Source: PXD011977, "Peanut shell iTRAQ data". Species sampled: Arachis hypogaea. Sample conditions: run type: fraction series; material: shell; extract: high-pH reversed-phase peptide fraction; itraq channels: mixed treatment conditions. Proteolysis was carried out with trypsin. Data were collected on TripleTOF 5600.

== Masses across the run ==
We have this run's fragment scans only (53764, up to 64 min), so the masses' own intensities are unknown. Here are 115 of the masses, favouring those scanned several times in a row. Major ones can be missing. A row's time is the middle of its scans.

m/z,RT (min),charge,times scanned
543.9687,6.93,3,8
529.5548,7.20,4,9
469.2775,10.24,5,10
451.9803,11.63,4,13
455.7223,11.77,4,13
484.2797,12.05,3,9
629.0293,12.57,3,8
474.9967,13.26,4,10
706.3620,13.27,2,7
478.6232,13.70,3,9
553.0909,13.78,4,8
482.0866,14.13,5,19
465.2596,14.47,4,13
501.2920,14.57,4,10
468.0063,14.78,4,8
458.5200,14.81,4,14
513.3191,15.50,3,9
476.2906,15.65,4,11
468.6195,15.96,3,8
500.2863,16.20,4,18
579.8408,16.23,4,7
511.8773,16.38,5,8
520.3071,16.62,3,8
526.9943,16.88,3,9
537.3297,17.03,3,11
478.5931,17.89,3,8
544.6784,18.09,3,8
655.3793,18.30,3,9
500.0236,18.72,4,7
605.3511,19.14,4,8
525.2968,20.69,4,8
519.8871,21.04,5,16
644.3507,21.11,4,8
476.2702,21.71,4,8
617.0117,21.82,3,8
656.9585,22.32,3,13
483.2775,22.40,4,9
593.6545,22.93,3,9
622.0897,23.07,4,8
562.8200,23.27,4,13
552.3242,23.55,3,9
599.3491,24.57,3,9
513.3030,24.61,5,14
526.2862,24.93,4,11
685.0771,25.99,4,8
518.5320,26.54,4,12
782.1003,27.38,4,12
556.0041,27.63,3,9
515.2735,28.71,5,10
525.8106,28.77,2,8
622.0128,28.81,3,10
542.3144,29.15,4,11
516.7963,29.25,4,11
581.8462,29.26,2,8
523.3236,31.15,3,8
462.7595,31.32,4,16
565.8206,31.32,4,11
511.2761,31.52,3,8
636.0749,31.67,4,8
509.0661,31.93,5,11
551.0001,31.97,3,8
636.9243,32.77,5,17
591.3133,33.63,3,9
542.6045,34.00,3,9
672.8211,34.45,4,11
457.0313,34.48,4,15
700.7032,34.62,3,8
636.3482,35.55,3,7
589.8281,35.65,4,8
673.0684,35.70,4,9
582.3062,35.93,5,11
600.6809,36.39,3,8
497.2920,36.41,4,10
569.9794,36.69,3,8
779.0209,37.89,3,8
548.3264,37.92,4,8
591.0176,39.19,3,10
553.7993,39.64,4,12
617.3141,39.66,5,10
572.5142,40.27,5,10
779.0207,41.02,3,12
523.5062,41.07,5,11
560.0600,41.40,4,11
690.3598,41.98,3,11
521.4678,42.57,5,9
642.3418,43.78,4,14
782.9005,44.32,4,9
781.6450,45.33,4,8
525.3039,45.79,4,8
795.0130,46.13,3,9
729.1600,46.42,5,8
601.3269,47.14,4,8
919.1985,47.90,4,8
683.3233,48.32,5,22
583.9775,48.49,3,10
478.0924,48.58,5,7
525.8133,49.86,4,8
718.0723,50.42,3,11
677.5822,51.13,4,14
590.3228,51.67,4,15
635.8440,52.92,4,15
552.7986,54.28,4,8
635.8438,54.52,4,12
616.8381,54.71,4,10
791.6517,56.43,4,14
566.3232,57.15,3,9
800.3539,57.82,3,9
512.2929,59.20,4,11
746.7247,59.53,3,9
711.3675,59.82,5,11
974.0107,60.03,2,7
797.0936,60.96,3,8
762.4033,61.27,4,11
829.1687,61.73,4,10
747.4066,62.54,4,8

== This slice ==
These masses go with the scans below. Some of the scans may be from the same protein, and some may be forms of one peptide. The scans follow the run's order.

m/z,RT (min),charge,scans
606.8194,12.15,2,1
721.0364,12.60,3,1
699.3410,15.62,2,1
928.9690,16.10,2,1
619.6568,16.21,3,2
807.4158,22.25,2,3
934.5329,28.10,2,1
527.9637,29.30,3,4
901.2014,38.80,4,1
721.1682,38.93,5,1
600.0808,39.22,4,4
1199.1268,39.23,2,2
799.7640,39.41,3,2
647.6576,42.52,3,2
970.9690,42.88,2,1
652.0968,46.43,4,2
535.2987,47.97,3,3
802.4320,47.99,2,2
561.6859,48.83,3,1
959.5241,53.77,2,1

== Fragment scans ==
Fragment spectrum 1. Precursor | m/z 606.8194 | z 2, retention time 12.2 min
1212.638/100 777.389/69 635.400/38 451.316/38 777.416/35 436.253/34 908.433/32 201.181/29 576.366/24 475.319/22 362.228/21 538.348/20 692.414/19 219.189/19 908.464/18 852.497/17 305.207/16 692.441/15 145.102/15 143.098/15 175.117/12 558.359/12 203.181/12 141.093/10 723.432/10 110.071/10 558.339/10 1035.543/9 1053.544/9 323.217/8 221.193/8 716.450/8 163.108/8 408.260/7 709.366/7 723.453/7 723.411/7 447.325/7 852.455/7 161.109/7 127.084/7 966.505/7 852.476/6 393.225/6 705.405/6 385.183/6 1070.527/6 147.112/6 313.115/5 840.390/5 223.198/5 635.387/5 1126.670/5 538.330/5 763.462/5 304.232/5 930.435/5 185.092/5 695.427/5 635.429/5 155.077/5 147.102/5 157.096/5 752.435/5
What it could be: no confident match

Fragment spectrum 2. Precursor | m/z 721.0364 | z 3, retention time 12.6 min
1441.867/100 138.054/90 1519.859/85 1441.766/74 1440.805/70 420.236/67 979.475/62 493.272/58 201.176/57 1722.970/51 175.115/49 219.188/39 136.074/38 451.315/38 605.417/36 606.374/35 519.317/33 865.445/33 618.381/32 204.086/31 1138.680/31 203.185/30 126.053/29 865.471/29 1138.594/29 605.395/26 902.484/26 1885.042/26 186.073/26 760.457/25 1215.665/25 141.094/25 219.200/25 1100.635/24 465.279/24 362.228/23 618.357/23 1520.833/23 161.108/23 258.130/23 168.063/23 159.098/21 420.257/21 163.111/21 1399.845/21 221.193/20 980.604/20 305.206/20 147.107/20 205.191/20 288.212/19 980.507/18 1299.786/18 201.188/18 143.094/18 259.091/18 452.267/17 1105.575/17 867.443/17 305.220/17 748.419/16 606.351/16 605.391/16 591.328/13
What it could be:
1) (+304.21)-GMIGSDNPTTNYPGK(+304.21) at M+1 (prob. 98%)
Protein: Phosphoglycerate mutase-like protein (Ahy_A07g033346, A0A445C914)
Ion assignments: 979.475 [b_7], 493.272 [b_2], 136.074 [imm(Y)], 451.315 [y_1], 865.445 [b_6], 865.471 [y_5-NH3], 465.279 [a_2], 362.228 [b_1], 606.351 [b_3], 605.391 [y_3], 591.328 [y_8(2+)]

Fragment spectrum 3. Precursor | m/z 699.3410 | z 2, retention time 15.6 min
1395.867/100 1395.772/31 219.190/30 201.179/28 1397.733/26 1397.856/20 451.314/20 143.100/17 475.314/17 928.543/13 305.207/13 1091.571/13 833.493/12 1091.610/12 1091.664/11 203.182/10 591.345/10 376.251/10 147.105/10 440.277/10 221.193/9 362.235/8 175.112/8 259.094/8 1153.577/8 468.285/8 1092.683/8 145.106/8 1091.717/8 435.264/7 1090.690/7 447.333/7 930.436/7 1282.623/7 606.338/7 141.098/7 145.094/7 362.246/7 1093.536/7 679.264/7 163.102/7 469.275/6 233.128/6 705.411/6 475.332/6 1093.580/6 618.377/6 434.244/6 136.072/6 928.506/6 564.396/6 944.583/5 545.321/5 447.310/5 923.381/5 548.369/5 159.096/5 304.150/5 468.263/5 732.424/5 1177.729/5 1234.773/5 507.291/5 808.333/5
What it could be: unidentified

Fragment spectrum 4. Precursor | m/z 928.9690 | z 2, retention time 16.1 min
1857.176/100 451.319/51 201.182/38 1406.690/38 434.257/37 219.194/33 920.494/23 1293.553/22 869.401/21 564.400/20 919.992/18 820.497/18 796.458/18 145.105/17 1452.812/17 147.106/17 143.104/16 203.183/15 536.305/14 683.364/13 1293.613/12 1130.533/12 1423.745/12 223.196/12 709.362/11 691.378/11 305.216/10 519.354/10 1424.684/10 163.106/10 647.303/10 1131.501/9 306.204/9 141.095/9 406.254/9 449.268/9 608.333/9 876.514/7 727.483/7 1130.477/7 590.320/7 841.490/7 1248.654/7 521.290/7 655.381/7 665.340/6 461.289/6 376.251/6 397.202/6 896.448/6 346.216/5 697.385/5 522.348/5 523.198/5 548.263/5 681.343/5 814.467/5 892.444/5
What it could be:
1) (+304.21)-ESSTC(+57.02)FNYIK(+304.21) (prob. 98%)
Protein: Lysosomal Pro-X carboxypeptidase (Ahy_B01g053196, A0A445ARC0)
Ion assignments: 451.319 [y_1], 1406.690 [y_9-NH3], 434.257 [b_1], 920.494 [p-H2O(2+) M+1], 1293.553 [b_8], 869.401 [b_5], 564.400 [y_2], 919.992 [p-H2O(2+)], 1423.745 [y_9], 709.362 [b_4], 305.216 [cleaved tag], 406.254 [a_1], 590.320 [b_3-H2O], 521.290 [b_2], 523.198 [int. TC(+57.02)FN]

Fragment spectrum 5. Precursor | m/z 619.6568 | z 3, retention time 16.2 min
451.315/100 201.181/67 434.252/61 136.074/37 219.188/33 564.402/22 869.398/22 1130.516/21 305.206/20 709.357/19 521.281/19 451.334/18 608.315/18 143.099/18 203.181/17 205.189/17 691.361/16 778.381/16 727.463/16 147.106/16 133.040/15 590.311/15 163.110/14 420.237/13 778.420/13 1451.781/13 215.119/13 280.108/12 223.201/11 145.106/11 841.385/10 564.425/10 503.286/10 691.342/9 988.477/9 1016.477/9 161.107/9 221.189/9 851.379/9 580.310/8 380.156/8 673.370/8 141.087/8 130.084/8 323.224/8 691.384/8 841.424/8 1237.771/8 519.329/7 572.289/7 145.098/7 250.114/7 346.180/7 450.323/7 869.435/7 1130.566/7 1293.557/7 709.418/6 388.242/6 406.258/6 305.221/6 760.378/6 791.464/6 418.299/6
Same neutral mass as scan 4, at another charge and at about the same time. Shared peaks include scan 4's b_1, b_2, b_4, b_5, b_8, y_1 and y_2.
What it could be:
1) (+304.21)-ESSTC(+57.02)FNYIK(+304.21) (prob. 99%)
Protein: Lysosomal Pro-X carboxypeptidase (Ahy_B01g053196, A0A445ARC0)
Ion assignments: 451.315 [y_1], 434.252 [b_1], 136.074 [imm(Y)], 564.402 [y_2], 869.398 [b_5], 1130.516 [b_7], 709.357 [b_4], 521.281 [b_2], 608.315 [b_3], 691.361 [b_4-H2O], 727.463 [y_3], 590.311 [b_3-H2O], 503.286 [b_2-H2O], 1016.477 [b_6], 851.379 [b_5-H2O], 580.310 [a_3], 1293.557 [b_8], 406.258 [a_1]

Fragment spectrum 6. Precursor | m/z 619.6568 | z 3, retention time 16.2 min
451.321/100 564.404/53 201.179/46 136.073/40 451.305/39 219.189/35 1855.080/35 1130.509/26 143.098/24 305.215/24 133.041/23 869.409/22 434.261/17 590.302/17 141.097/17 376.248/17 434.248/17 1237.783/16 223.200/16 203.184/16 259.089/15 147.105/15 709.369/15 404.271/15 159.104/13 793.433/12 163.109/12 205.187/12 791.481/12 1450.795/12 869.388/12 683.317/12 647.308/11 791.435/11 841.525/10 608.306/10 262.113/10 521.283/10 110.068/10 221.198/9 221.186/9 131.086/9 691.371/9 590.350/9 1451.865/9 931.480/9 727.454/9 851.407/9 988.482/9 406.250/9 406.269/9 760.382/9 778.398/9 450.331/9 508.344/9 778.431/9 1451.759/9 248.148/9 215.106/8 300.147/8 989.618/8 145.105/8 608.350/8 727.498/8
Same precursor as scan 5 and at about the same time. Shared peaks include that scan's b_1, b_2, b_4, b_5, b_7, y_1, y_2 and y_3.
What it could be:
1) (+304.21)-ESSTC(+57.02)FNYIK(+304.21) (prob. 99%)
Protein: Lysosomal Pro-X carboxypeptidase (Ahy_B01g053196, A0A445ARC0)
Ion assignments: 451.321 [y_1], 564.404 [y_2], 136.073 [imm(Y)], 1130.509 [b_7], 305.215 [cleaved tag], 434.261 [b_1], 590.302 [b_3-H2O], 709.369 [b_4], 869.388 [b_5], 841.525 [y_4], 521.283 [b_2], 727.454 [y_3]

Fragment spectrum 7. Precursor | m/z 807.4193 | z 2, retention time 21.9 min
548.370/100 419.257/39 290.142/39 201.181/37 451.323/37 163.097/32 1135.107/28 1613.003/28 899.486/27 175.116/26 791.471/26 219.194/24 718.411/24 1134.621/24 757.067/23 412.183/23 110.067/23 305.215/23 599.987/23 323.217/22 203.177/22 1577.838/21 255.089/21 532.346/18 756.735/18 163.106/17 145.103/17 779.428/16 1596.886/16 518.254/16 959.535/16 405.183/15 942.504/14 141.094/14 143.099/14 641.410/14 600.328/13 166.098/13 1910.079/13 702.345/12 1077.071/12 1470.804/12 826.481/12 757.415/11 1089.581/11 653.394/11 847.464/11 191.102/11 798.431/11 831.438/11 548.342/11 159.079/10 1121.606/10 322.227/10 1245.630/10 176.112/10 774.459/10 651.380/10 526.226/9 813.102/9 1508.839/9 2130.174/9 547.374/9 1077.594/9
What it could be: not identified

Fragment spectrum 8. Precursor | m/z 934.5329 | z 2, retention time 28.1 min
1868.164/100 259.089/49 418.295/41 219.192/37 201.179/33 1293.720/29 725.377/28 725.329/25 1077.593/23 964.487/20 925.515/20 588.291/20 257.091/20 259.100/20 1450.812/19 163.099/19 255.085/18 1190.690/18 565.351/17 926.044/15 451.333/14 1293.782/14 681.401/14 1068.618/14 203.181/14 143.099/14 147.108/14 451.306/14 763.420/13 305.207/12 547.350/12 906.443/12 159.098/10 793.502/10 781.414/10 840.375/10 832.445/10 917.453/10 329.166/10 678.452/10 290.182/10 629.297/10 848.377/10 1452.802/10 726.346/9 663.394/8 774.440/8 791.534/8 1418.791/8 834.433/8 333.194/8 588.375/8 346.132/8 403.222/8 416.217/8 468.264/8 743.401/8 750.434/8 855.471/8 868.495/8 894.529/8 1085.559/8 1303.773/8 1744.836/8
What it could be:
1) (+304.21)-LETDSNILLNK(+304.21) (prob. 99%)
Protein: DNA/pantothenate metabolism flavoprotein C-terminal domain-containing protein (Ahy_B02g058225, A0A445AE71)
Ion assignments: 418.295 [b_1], 1077.593 [b_7], 964.487 [b_6], 1450.812 [y_10], 565.351 [y_2], 926.044 [p-NH3(2+)], 763.420 [b_4], 547.350 [b_2], 832.445 [b_5-H2O], 678.452 [y_3], 791.534 [y_4], 1303.773 [y_9-H2O]

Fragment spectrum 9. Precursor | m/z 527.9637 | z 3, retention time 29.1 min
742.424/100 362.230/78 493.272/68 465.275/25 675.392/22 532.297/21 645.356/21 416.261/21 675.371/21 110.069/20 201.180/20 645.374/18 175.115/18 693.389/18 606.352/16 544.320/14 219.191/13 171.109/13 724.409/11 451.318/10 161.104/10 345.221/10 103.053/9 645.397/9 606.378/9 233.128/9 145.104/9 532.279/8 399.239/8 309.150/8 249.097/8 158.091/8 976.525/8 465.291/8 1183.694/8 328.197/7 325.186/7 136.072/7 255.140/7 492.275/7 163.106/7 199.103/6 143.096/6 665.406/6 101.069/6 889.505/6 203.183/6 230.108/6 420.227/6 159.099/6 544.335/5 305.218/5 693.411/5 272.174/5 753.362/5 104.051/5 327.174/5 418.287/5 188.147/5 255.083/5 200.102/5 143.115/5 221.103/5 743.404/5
What it could be:
1) (+304.21)-GMLSFPTQAGIR (prob. 99%)
Protein: Peptidase A1 domain-containing protein (Ahy_A08g041108, A0A445C1N1)
Ion assignments: 742.424 [y_7], 362.230 [b_1], 493.272 [b_2], 465.275 [a_2], 416.261 [y_4], 675.371 [b_4-H2O], 645.374 [y_6], 693.389 [b_4], 606.352 [b_3], 544.320 [y_5], 724.409 [y_7-H2O], 345.221 [y_3], 399.239 [y_4-NH3], 158.091 [y_1-NH3], 976.525 [y_9], 328.197 [y_3-NH3], 889.505 [y_8], 104.051 [imm(M)], 200.102 [int. QA]

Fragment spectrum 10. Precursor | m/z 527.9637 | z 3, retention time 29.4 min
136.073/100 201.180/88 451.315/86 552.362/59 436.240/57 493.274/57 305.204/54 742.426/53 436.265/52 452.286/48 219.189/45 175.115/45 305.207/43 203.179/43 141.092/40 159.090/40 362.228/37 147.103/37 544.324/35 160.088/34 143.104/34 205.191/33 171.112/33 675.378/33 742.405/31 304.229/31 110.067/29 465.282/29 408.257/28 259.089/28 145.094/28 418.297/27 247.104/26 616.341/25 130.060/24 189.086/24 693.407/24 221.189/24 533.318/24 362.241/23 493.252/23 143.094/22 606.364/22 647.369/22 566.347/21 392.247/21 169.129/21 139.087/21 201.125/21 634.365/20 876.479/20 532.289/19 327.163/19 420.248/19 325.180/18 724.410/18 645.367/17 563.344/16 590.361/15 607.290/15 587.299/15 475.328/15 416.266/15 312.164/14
Same precursor as scan 9 and at about the same time. Recurring here: scan 9's b_2, b_3, y_4, y_5, y_6 and y_7.
What it could be:
1) (+304.21)-GMLSFPTQAGIR (prob. 99%)
Protein: Peptidase A1 domain-containing protein (Ahy_A08g041108, A0A445C1N1)
Ion assignments: 436.240 [y_8-H2O(2+)], 493.274 [b_2], 742.426 [y_7], 544.324 [y_5], 675.378 [b_4-H2O], 465.282 [a_2], 693.407 [b_4], 362.241 [b_1], 606.364 [b_3], 724.410 [y_7-H2O], 645.367 [y_6], 416.266 [y_4]

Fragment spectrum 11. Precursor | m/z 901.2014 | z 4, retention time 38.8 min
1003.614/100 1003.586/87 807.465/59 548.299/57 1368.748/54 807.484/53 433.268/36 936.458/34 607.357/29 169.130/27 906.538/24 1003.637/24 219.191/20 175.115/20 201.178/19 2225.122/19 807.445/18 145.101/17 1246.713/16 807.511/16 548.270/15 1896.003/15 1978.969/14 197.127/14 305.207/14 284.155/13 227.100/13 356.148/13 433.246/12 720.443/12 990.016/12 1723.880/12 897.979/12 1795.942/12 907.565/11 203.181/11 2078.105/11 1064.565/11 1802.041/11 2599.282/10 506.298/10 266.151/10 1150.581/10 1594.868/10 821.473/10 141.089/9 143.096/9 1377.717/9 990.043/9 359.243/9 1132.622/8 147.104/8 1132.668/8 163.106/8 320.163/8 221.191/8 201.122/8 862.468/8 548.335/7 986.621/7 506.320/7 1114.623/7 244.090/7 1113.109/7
What it could be:
1) (+304.21)-QN(+0.98)SSVDK(+304.21)PEEATTVEMNEPVSLTFALR (prob. 98%)
Protein: DNA sliding clamp PCNA (Ahy_A06g026732, A0A445CLH1)
Ion assignments: 1003.586 [y_9], 807.465 [y_7], 548.299 [b_2], 1368.748 [b_7], 433.268 [b_1], 936.458 [b_6], 607.357 [y_5], 906.538 [y_8], 2225.122 [b_15], 1896.003 [b_12], 197.127 [int. PV], 356.148 [int. PEE], 433.246 [int. LTFA], 720.443 [y_6], 990.016 [b_13-H2O(2+)], 1723.880 [b_10], 897.979 [b_11(2+)], 2078.105 [b_14-H2O], 2599.282 [b_18], 1594.868 [b_9], 1377.717 [y_12], 359.243 [y_3], 1132.622 [y_10], 320.163 [int. TFA], 201.122 [int. TV], 862.468 [b_10(2+)], 548.335 [int. DK(+304.21)], 1114.623 [y_10-H2O]

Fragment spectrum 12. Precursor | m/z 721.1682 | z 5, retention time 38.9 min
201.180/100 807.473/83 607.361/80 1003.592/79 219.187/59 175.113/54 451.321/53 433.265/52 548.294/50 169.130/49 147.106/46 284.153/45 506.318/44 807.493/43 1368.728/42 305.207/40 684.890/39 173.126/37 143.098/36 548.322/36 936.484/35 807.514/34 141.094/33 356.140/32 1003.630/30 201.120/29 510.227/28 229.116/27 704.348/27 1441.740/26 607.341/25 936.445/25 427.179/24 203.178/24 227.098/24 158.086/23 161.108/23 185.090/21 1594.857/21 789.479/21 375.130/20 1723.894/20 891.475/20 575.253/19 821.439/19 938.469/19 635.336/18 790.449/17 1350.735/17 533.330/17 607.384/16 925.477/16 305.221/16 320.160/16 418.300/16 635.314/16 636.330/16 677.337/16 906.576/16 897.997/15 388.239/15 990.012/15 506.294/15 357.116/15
The same neutral mass as scan 11, in a different charge state and at about the same time. Recurring here: that scan's b_1, b_2, b_6, b_9, b_10, y_5, y_7 and y_9.
What it could be:
1) (+304.21)-QN(+0.98)SSVDK(+304.21)PEEATTVEMNEPVSLTFALR (prob. 95%)
Protein: DNA sliding clamp PCNA (Ahy_A06g026732, A0A445CLH1)
Ion assignments: 807.473 [y_7], 607.361 [y_5], 1003.592 [y_9], 433.265 [b_1], 548.294 [b_2], 506.318 [y_4], 684.890 [b_7(2+)], 704.348 [b_4-H2O], 1441.740 [b_21(2+)], 607.341 [a_3], 936.445 [b_6], 1594.857 [b_9], 1723.894 [b_10], 821.439 [b_5], 635.336 [b_3], 790.449 [y_7-NH3], 1350.735 [b_7-H2O], 320.160 [int. TFA], 990.012 [b_13-H2O(2+)]

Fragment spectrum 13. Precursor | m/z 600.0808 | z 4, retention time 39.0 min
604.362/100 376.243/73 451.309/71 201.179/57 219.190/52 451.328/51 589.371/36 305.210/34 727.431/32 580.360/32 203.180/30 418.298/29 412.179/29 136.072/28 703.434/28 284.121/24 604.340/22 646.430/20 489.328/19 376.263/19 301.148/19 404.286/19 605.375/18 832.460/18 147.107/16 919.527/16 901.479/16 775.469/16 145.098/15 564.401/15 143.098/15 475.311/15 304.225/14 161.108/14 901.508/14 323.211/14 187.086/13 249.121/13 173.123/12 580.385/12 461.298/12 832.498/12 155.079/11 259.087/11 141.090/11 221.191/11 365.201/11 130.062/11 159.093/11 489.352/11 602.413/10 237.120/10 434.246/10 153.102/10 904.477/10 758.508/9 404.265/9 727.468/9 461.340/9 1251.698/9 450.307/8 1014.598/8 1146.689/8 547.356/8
What it could be:
1) (+304.21)-ALDVESLNPGEQIFEK(+304.21) (prob. 99%)
Protein: Phosphotransferase (Ahy_B05g074721, A0A444YZK1)
Ion assignments: 604.362 [b_3], 376.243 [b_1], 451.309 [y_1], 305.210 [cleaved tag], 727.431 [y_3], 580.360 [y_2], 412.179 [int. PGEQ], 703.434 [b_4], 489.328 [b_2], 832.460 [b_5], 901.479 [b_6-H2O], 461.340 [a_2], 1251.698 [y_8]

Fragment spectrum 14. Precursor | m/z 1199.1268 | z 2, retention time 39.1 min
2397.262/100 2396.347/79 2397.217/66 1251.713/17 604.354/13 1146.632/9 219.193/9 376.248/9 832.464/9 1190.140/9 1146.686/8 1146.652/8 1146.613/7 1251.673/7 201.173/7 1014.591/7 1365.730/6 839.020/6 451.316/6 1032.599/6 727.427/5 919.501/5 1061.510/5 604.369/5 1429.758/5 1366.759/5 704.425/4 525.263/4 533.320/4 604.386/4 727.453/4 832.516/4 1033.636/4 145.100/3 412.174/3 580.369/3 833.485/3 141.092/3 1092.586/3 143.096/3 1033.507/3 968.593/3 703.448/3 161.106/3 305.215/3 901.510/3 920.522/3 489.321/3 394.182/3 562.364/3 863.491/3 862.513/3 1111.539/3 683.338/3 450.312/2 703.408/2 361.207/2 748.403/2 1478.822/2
Same neutral mass as scan 13, in a different charge state and at about the same time. The peaks in common include scan 13's b_1, b_3, b_5, y_1, y_2, y_3 and y_8.
What it could be:
1) (+304.21)-ALDVESLNPGEQIFEK(+304.21) (prob. 99%)
Protein: Phosphotransferase (Ahy_B05g074721, A0A444YZK1)
Ion assignments: 604.354 [b_3], 1146.632 [b_8], 376.248 [b_1], 832.464 [b_5], 1190.140 [p-H2O(2+)], 1251.673 [y_8], 1014.591 [b_7-H2O], 1365.730 [y_9], 451.316 [y_1], 1032.599 [b_7], 727.427 [y_3], 919.501 [b_6], 1429.758 [b_11], 580.369 [y_2], 901.510 [b_6-H2O], 1478.822 [y_10]

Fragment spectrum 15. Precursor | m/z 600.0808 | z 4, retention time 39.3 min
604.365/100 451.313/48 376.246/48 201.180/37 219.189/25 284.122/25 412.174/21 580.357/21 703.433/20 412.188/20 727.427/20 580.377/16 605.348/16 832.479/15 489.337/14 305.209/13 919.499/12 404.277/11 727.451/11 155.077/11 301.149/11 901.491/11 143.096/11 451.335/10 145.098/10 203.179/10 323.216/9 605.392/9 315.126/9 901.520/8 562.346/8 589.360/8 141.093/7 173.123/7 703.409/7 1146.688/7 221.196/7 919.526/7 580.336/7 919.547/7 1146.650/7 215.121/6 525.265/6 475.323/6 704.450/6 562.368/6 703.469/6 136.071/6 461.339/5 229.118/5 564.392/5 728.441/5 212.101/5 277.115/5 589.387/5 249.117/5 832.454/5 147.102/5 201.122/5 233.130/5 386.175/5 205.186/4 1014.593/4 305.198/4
The same precursor as scan 13 and at about the same time. Shared peaks include that scan's b_1, b_2, b_3, b_4, b_5, y_1, y_2 and y_3.
What it could be:
1) (+304.21)-ALDVESLNPGEQIFEK(+304.21) (prob. 99%)
Protein: Phosphotransferase (Ahy_B05g074721, A0A444YZK1)
Ion assignments: 604.365 [b_3], 451.313 [y_1], 376.246 [b_1], 284.122 [int. PGE], 580.357 [y_2], 703.433 [b_4], 727.427 [y_3], 832.479 [b_5], 489.337 [b_2], 919.499 [b_6], 901.491 [b_6-H2O], 562.346 [y_2-H2O], 1146.650 [b_8], 525.265 [int. PGEQI], 461.339 [a_2], 229.118 [int. LD], 212.101 [int. NP], 201.122 [int. SL], 1014.593 [b_7-H2O]

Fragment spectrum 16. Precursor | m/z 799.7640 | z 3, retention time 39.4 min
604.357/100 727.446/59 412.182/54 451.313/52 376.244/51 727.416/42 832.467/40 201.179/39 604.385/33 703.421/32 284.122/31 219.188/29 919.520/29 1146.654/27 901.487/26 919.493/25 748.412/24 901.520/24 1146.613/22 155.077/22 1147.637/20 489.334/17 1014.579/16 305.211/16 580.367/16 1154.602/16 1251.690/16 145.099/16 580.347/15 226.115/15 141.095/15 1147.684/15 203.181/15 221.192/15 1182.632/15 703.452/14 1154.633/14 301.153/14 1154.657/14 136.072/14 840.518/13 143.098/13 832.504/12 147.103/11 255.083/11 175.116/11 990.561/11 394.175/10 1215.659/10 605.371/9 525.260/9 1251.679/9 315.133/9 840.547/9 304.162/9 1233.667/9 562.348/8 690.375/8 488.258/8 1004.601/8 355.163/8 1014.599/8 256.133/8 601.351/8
Same neutral mass as scan 13, at another charge and at about the same time. The peaks in common include scan 13's b_2, b_3, b_4, b_5, y_1, y_2, y_3 and y_8.
What it could be:
1) (+304.21)-ALDVESLNPGEQIFEK(+304.21) (prob. 99%)
Protein: Phosphotransferase (Ahy_B05g074721, A0A444YZK1)
Ion assignments: 604.357 [b_3], 412.182 [int. PGEQ], 451.313 [y_1], 376.244 [b_1], 727.416 [y_3], 832.467 [b_5], 703.421 [b_4], 284.122 [int. PGE], 901.487 [b_6-H2O], 919.493 [b_6], 1146.613 [b_8], 489.334 [b_2], 1014.579 [b_7-H2O], 305.211 [cleaved tag], 580.367 [y_2], 1251.690 [y_8], 1154.633 [y_7], 840.518 [y_4], 525.260 [int. PGEQI], 1233.667 [y_8-H2O], 562.348 [y_2-H2O]

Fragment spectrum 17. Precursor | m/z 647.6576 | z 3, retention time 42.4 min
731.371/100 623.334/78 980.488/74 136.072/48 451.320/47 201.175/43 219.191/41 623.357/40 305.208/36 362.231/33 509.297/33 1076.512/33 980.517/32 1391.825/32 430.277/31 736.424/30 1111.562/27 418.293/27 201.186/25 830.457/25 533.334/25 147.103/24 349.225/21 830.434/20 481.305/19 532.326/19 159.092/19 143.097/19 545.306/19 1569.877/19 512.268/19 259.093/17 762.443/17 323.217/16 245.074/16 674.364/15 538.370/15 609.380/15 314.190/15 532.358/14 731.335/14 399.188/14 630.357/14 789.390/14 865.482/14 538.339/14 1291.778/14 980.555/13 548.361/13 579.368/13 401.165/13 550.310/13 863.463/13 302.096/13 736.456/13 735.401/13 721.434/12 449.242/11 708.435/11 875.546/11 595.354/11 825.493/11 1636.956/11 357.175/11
What it could be:
1) (+304.21)-GFNIEDMVGEDVVGR (prob. 99%)
Protein: Phosphotransferase (Ahy_B05g074721, A0A444YZK1)
Ion assignments: 731.371 [y_7], 623.334 [b_3], 980.488 [b_6], 362.231 [b_1], 509.297 [b_2], 1076.512 [y_10], 430.277 [y_4], 736.424 [b_4], 830.434 [y_8], 481.305 [a_2], 545.306 [y_5], 865.482 [b_5], 401.165 [int. VGED], 302.096 [int. GED], 708.435 [a_4], 595.354 [a_3], 357.175 [y_7-H2O(2+)]

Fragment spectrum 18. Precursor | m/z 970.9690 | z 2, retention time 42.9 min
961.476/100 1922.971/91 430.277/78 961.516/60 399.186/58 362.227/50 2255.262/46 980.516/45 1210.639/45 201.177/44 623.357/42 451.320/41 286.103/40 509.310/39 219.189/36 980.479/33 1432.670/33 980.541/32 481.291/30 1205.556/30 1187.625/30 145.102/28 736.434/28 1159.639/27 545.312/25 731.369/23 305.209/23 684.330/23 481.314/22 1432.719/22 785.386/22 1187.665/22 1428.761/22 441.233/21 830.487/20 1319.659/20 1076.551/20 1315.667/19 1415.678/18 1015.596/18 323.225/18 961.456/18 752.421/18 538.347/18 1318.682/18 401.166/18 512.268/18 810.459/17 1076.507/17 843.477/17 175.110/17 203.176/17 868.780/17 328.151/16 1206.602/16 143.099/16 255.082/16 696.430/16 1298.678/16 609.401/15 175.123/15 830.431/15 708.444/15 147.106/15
Same neutral mass as scan 17, in a different charge state. The peaks in common include scan 17's b_1, b_4, y_4, y_5, y_7, y_8 and y_10.
What it could be:
1) (+304.21)-GFNIEDMVGEDVVGR (prob. 99%)
Protein: Phosphotransferase (Ahy_B05g074721, A0A444YZK1)
Ion assignments: 961.476 [y_9], 430.277 [y_4], 362.227 [b_1], 980.516 [b_6], 623.357 [b_3], 509.310 [b_2], 1432.670 [y_13], 1205.556 [y_11], 736.434 [b_4], 545.312 [y_5], 731.369 [y_7], 481.314 [a_2], 401.166 [int. VGED], 1076.507 [y_10], 830.431 [y_8]

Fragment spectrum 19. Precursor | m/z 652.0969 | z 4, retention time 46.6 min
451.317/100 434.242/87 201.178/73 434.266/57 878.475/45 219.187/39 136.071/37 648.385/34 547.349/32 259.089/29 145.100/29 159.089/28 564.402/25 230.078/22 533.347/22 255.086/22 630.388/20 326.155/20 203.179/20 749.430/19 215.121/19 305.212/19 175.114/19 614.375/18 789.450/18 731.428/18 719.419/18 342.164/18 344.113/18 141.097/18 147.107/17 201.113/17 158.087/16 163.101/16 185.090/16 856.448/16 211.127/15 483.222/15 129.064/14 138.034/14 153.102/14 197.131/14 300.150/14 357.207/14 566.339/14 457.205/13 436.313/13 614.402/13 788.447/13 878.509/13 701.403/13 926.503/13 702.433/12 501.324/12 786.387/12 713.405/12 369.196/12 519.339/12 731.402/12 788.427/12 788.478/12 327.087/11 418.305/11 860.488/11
What it could be:
1) (+304.21)-ELTTEIDNNIEQISSYK(+304.21) (prob. 99%)
Protein: Keratin, type I cytoskeletal 10 (KRT10, P13645, Homo sapiens) (or a close relative), a common contaminant
Ion assignments: 451.317 [y_1], 878.475 [b_5], 648.385 [b_3], 547.349 [b_2], 630.388 [b_3-H2O], 749.430 [b_4], 305.212 [cleaved tag], 614.375 [y_2], 731.428 [b_4-H2O], 457.205 [int. IDNN], 788.447 [y_4], 701.403 [y_3], 519.339 [a_2]

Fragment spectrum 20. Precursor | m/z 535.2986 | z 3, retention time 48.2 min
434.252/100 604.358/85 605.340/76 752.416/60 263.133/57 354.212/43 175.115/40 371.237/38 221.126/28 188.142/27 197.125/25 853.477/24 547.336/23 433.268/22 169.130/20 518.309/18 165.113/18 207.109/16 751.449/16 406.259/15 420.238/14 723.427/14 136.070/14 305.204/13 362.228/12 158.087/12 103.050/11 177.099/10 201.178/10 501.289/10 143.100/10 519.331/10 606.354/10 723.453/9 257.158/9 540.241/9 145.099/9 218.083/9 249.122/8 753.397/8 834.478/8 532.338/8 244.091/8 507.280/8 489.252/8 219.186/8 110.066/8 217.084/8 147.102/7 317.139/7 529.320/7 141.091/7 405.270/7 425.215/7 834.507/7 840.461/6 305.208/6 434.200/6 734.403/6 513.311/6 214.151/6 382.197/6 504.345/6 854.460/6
What it could be:
1) (+304.21)-ELGFTFSFPVR (prob. 60%)
2) (+304.21)-EIGFTFSFPVR (prob. 35%)
Leucine and isoleucine cannot be told apart here.
Protein: Phosphotransferase (Ahy_B05g074721, A0A444YZK1)
Ion assignments (first sequence): 434.252 [b_1], 604.358 [b_3], 605.340 [y_5], 752.416 [y_6], 354.212 [y_3-NH3], 371.237 [y_3], 221.126 [int. FT-CO], 547.336 [b_2], 518.309 [y_4], 406.259 [a_1], 501.289 [y_4-NH3], 257.158 [y_2-NH3], 249.122 [int. FT], 834.478 [b_5-H2O], 529.320 [b_2-H2O], 734.403 [y_6-H2O]

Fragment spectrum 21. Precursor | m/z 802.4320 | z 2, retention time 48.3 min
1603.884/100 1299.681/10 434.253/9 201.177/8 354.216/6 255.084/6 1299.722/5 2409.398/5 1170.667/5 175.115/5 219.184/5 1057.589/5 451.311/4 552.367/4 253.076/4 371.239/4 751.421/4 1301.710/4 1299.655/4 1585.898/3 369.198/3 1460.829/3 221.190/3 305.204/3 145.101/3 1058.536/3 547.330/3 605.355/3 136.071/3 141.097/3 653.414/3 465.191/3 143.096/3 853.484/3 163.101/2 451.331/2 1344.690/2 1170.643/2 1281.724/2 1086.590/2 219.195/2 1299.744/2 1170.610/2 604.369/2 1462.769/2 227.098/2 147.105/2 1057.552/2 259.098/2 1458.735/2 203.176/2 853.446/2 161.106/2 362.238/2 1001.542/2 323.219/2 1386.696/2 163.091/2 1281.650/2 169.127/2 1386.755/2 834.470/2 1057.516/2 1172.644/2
What it could be:
1) (+304.21)-ELGFTFSFPVR (prob. 55%)
2) (+304.21)-EIGFTFSFPVR (prob. 30%)
Leucine and isoleucine cannot be told apart here.
Protein: Phosphotransferase (Ahy_B05g074721, A0A444YZK1)
Ion assignments (first sequence): 434.253 [b_1], 354.216 [y_3-NH3], 371.239 [y_3], 751.421 [b_4], 547.330 [b_2], 1170.643 [y_10], 1086.590 [b_7], 604.369 [b_3], 1057.552 [y_9], 853.446 [y_7], 834.470 [b_5-H2O]

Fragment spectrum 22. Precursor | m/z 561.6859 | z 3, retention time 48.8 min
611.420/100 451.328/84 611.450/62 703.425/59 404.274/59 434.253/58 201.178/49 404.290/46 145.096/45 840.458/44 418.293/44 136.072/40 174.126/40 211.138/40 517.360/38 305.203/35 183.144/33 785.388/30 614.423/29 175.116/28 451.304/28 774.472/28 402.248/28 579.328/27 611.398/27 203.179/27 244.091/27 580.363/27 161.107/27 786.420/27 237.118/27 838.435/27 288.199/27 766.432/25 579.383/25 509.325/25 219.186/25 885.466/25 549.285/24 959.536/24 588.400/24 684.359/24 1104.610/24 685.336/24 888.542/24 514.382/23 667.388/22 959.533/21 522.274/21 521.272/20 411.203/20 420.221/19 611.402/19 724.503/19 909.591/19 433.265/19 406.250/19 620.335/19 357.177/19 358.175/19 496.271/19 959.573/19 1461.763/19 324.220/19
What it could be:
1) (+304.21)-VLADANAIPLIIR (prob. 99%)
Protein: RING-type E3 ubiquitin transferase (Ahy_A06g027707, A0A445CPK3)
Ion assignments: 611.420 [y_5], 703.425 [b_4], 404.274 [b_1], 517.360 [b_2], 175.116 [y_1], 774.472 [b_5], 288.199 [y_2], 959.536 [b_7], 588.400 [b_3], 724.503 [y_6], 909.591 [y_8]

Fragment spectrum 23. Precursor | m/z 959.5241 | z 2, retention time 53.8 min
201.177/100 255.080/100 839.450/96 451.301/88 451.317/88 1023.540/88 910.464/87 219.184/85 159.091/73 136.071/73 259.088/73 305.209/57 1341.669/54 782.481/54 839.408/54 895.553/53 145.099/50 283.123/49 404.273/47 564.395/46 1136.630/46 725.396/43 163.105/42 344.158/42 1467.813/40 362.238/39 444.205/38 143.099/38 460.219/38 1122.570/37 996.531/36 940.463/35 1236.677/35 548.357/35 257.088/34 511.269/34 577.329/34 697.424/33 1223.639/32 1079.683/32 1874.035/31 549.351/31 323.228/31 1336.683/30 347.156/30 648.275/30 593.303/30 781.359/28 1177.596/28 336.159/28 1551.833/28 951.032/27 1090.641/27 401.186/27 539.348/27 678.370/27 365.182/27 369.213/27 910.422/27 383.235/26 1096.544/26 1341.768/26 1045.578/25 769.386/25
What it could be:
1) (+304.21)-GTNFDAIISMLK(+304.21) (prob. 99%)
Protein: Uncharacterized protein (Ahy_B06g079924, A0A444YGL9)
Ion assignments: 451.317 [y_1], 1023.540 [b_7], 910.464 [b_6], 782.481 [y_4], 839.408 [b_5], 895.553 [y_5], 564.395 [y_2], 1136.630 [b_8], 362.238 [b_1], 577.329 [b_3], 1223.639 [b_9], 1079.683 [y_7], 1336.683 [b_10-H2O], 951.032 [p-NH3(2+)], 1341.768 [y_9]

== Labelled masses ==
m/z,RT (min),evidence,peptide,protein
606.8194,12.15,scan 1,no label,-
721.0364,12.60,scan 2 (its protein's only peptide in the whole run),(+304.21)-GMIGSDNPTTNYPGK(+304.21) at M+1,Phosphoglycerate mutase-like protein (A0A445C914) (rests on one peptide)
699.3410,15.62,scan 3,no label,-
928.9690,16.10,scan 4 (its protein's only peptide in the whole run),(+304.21)-ESSTC(+57.02)FNYIK(+304.21),Lysosomal Pro-X carboxypeptidase (A0A445ARC0) (rests on one peptide)
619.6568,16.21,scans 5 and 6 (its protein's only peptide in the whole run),(+304.21)-ESSTC(+57.02)FNYIK(+304.21),Lysosomal Pro-X carboxypeptidase (A0A445ARC0) (rests on one peptide)
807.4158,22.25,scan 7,no label,-
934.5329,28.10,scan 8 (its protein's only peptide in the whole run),(+304.21)-LETDSNILLNK(+304.21),DNA/pantothenate metabolism flavoprotein C-terminal domain-containing protein (A0A445AE71) (rests on one peptide)
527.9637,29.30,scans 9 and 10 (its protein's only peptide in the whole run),(+304.21)-GMLSFPTQAGIR,Peptidase A1 domain-containing protein (A0A445C1N1) (rests on one peptide)
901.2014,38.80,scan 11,(+304.21)-QN(+0.98)SSVDK(+304.21)PEEATTVEMNEPVSLTFALR,DNA sliding clamp PCNA (A0A445CLH1)
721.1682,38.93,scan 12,(+304.21)-QN(+0.98)SSVDK(+304.21)PEEATTVEMNEPVSLTFALR,DNA sliding clamp PCNA (A0A445CLH1)
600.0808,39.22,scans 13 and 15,(+304.21)-ALDVESLNPGEQIFEK(+304.21),Phosphotransferase (A0A444YZK1)
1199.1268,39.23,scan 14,(+304.21)-ALDVESLNPGEQIFEK(+304.21),Phosphotransferase (A0A444YZK1)
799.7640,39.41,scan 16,(+304.21)-ALDVESLNPGEQIFEK(+304.21),Phosphotransferase (A0A444YZK1)
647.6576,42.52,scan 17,(+304.21)-GFNIEDMVGEDVVGR,Phosphotransferase (A0A444YZK1)
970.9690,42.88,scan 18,(+304.21)-GFNIEDMVGEDVVGR,Phosphotransferase (A0A444YZK1)
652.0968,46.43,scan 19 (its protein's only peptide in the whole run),(+304.21)-ELTTEIDNNIEQISSYK(+304.21),"KRT10 of Homo sapiens (or a close relative), a contaminant (rests on one peptide)"
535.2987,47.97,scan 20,(+304.21)-ELGFTFSFPVR (I or L uncertain),Phosphotransferase (A0A444YZK1)
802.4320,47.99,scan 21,(+304.21)-ELGFTFSFPVR (I or L uncertain),Phosphotransferase (A0A444YZK1)
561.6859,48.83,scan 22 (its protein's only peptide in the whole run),(+304.21)-VLADANAIPLIIR,RING-type E3 ubiquitin transferase (A0A445CPK3) (rests on one peptide)
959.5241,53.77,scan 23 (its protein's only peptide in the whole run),(+304.21)-GTNFDAIISMLK(+304.21),Uncharacterized protein (A0A444YGL9) (rests on one peptide)

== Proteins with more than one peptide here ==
- Scans 13, 14, 15, 16, 17, 18, 20 and 21: 3 peptides of Phosphotransferase (Ahy_B05g074721, A0A444YZK1). These scans cover residues 169-179, 194-208 and 299-314 of its 496 residues.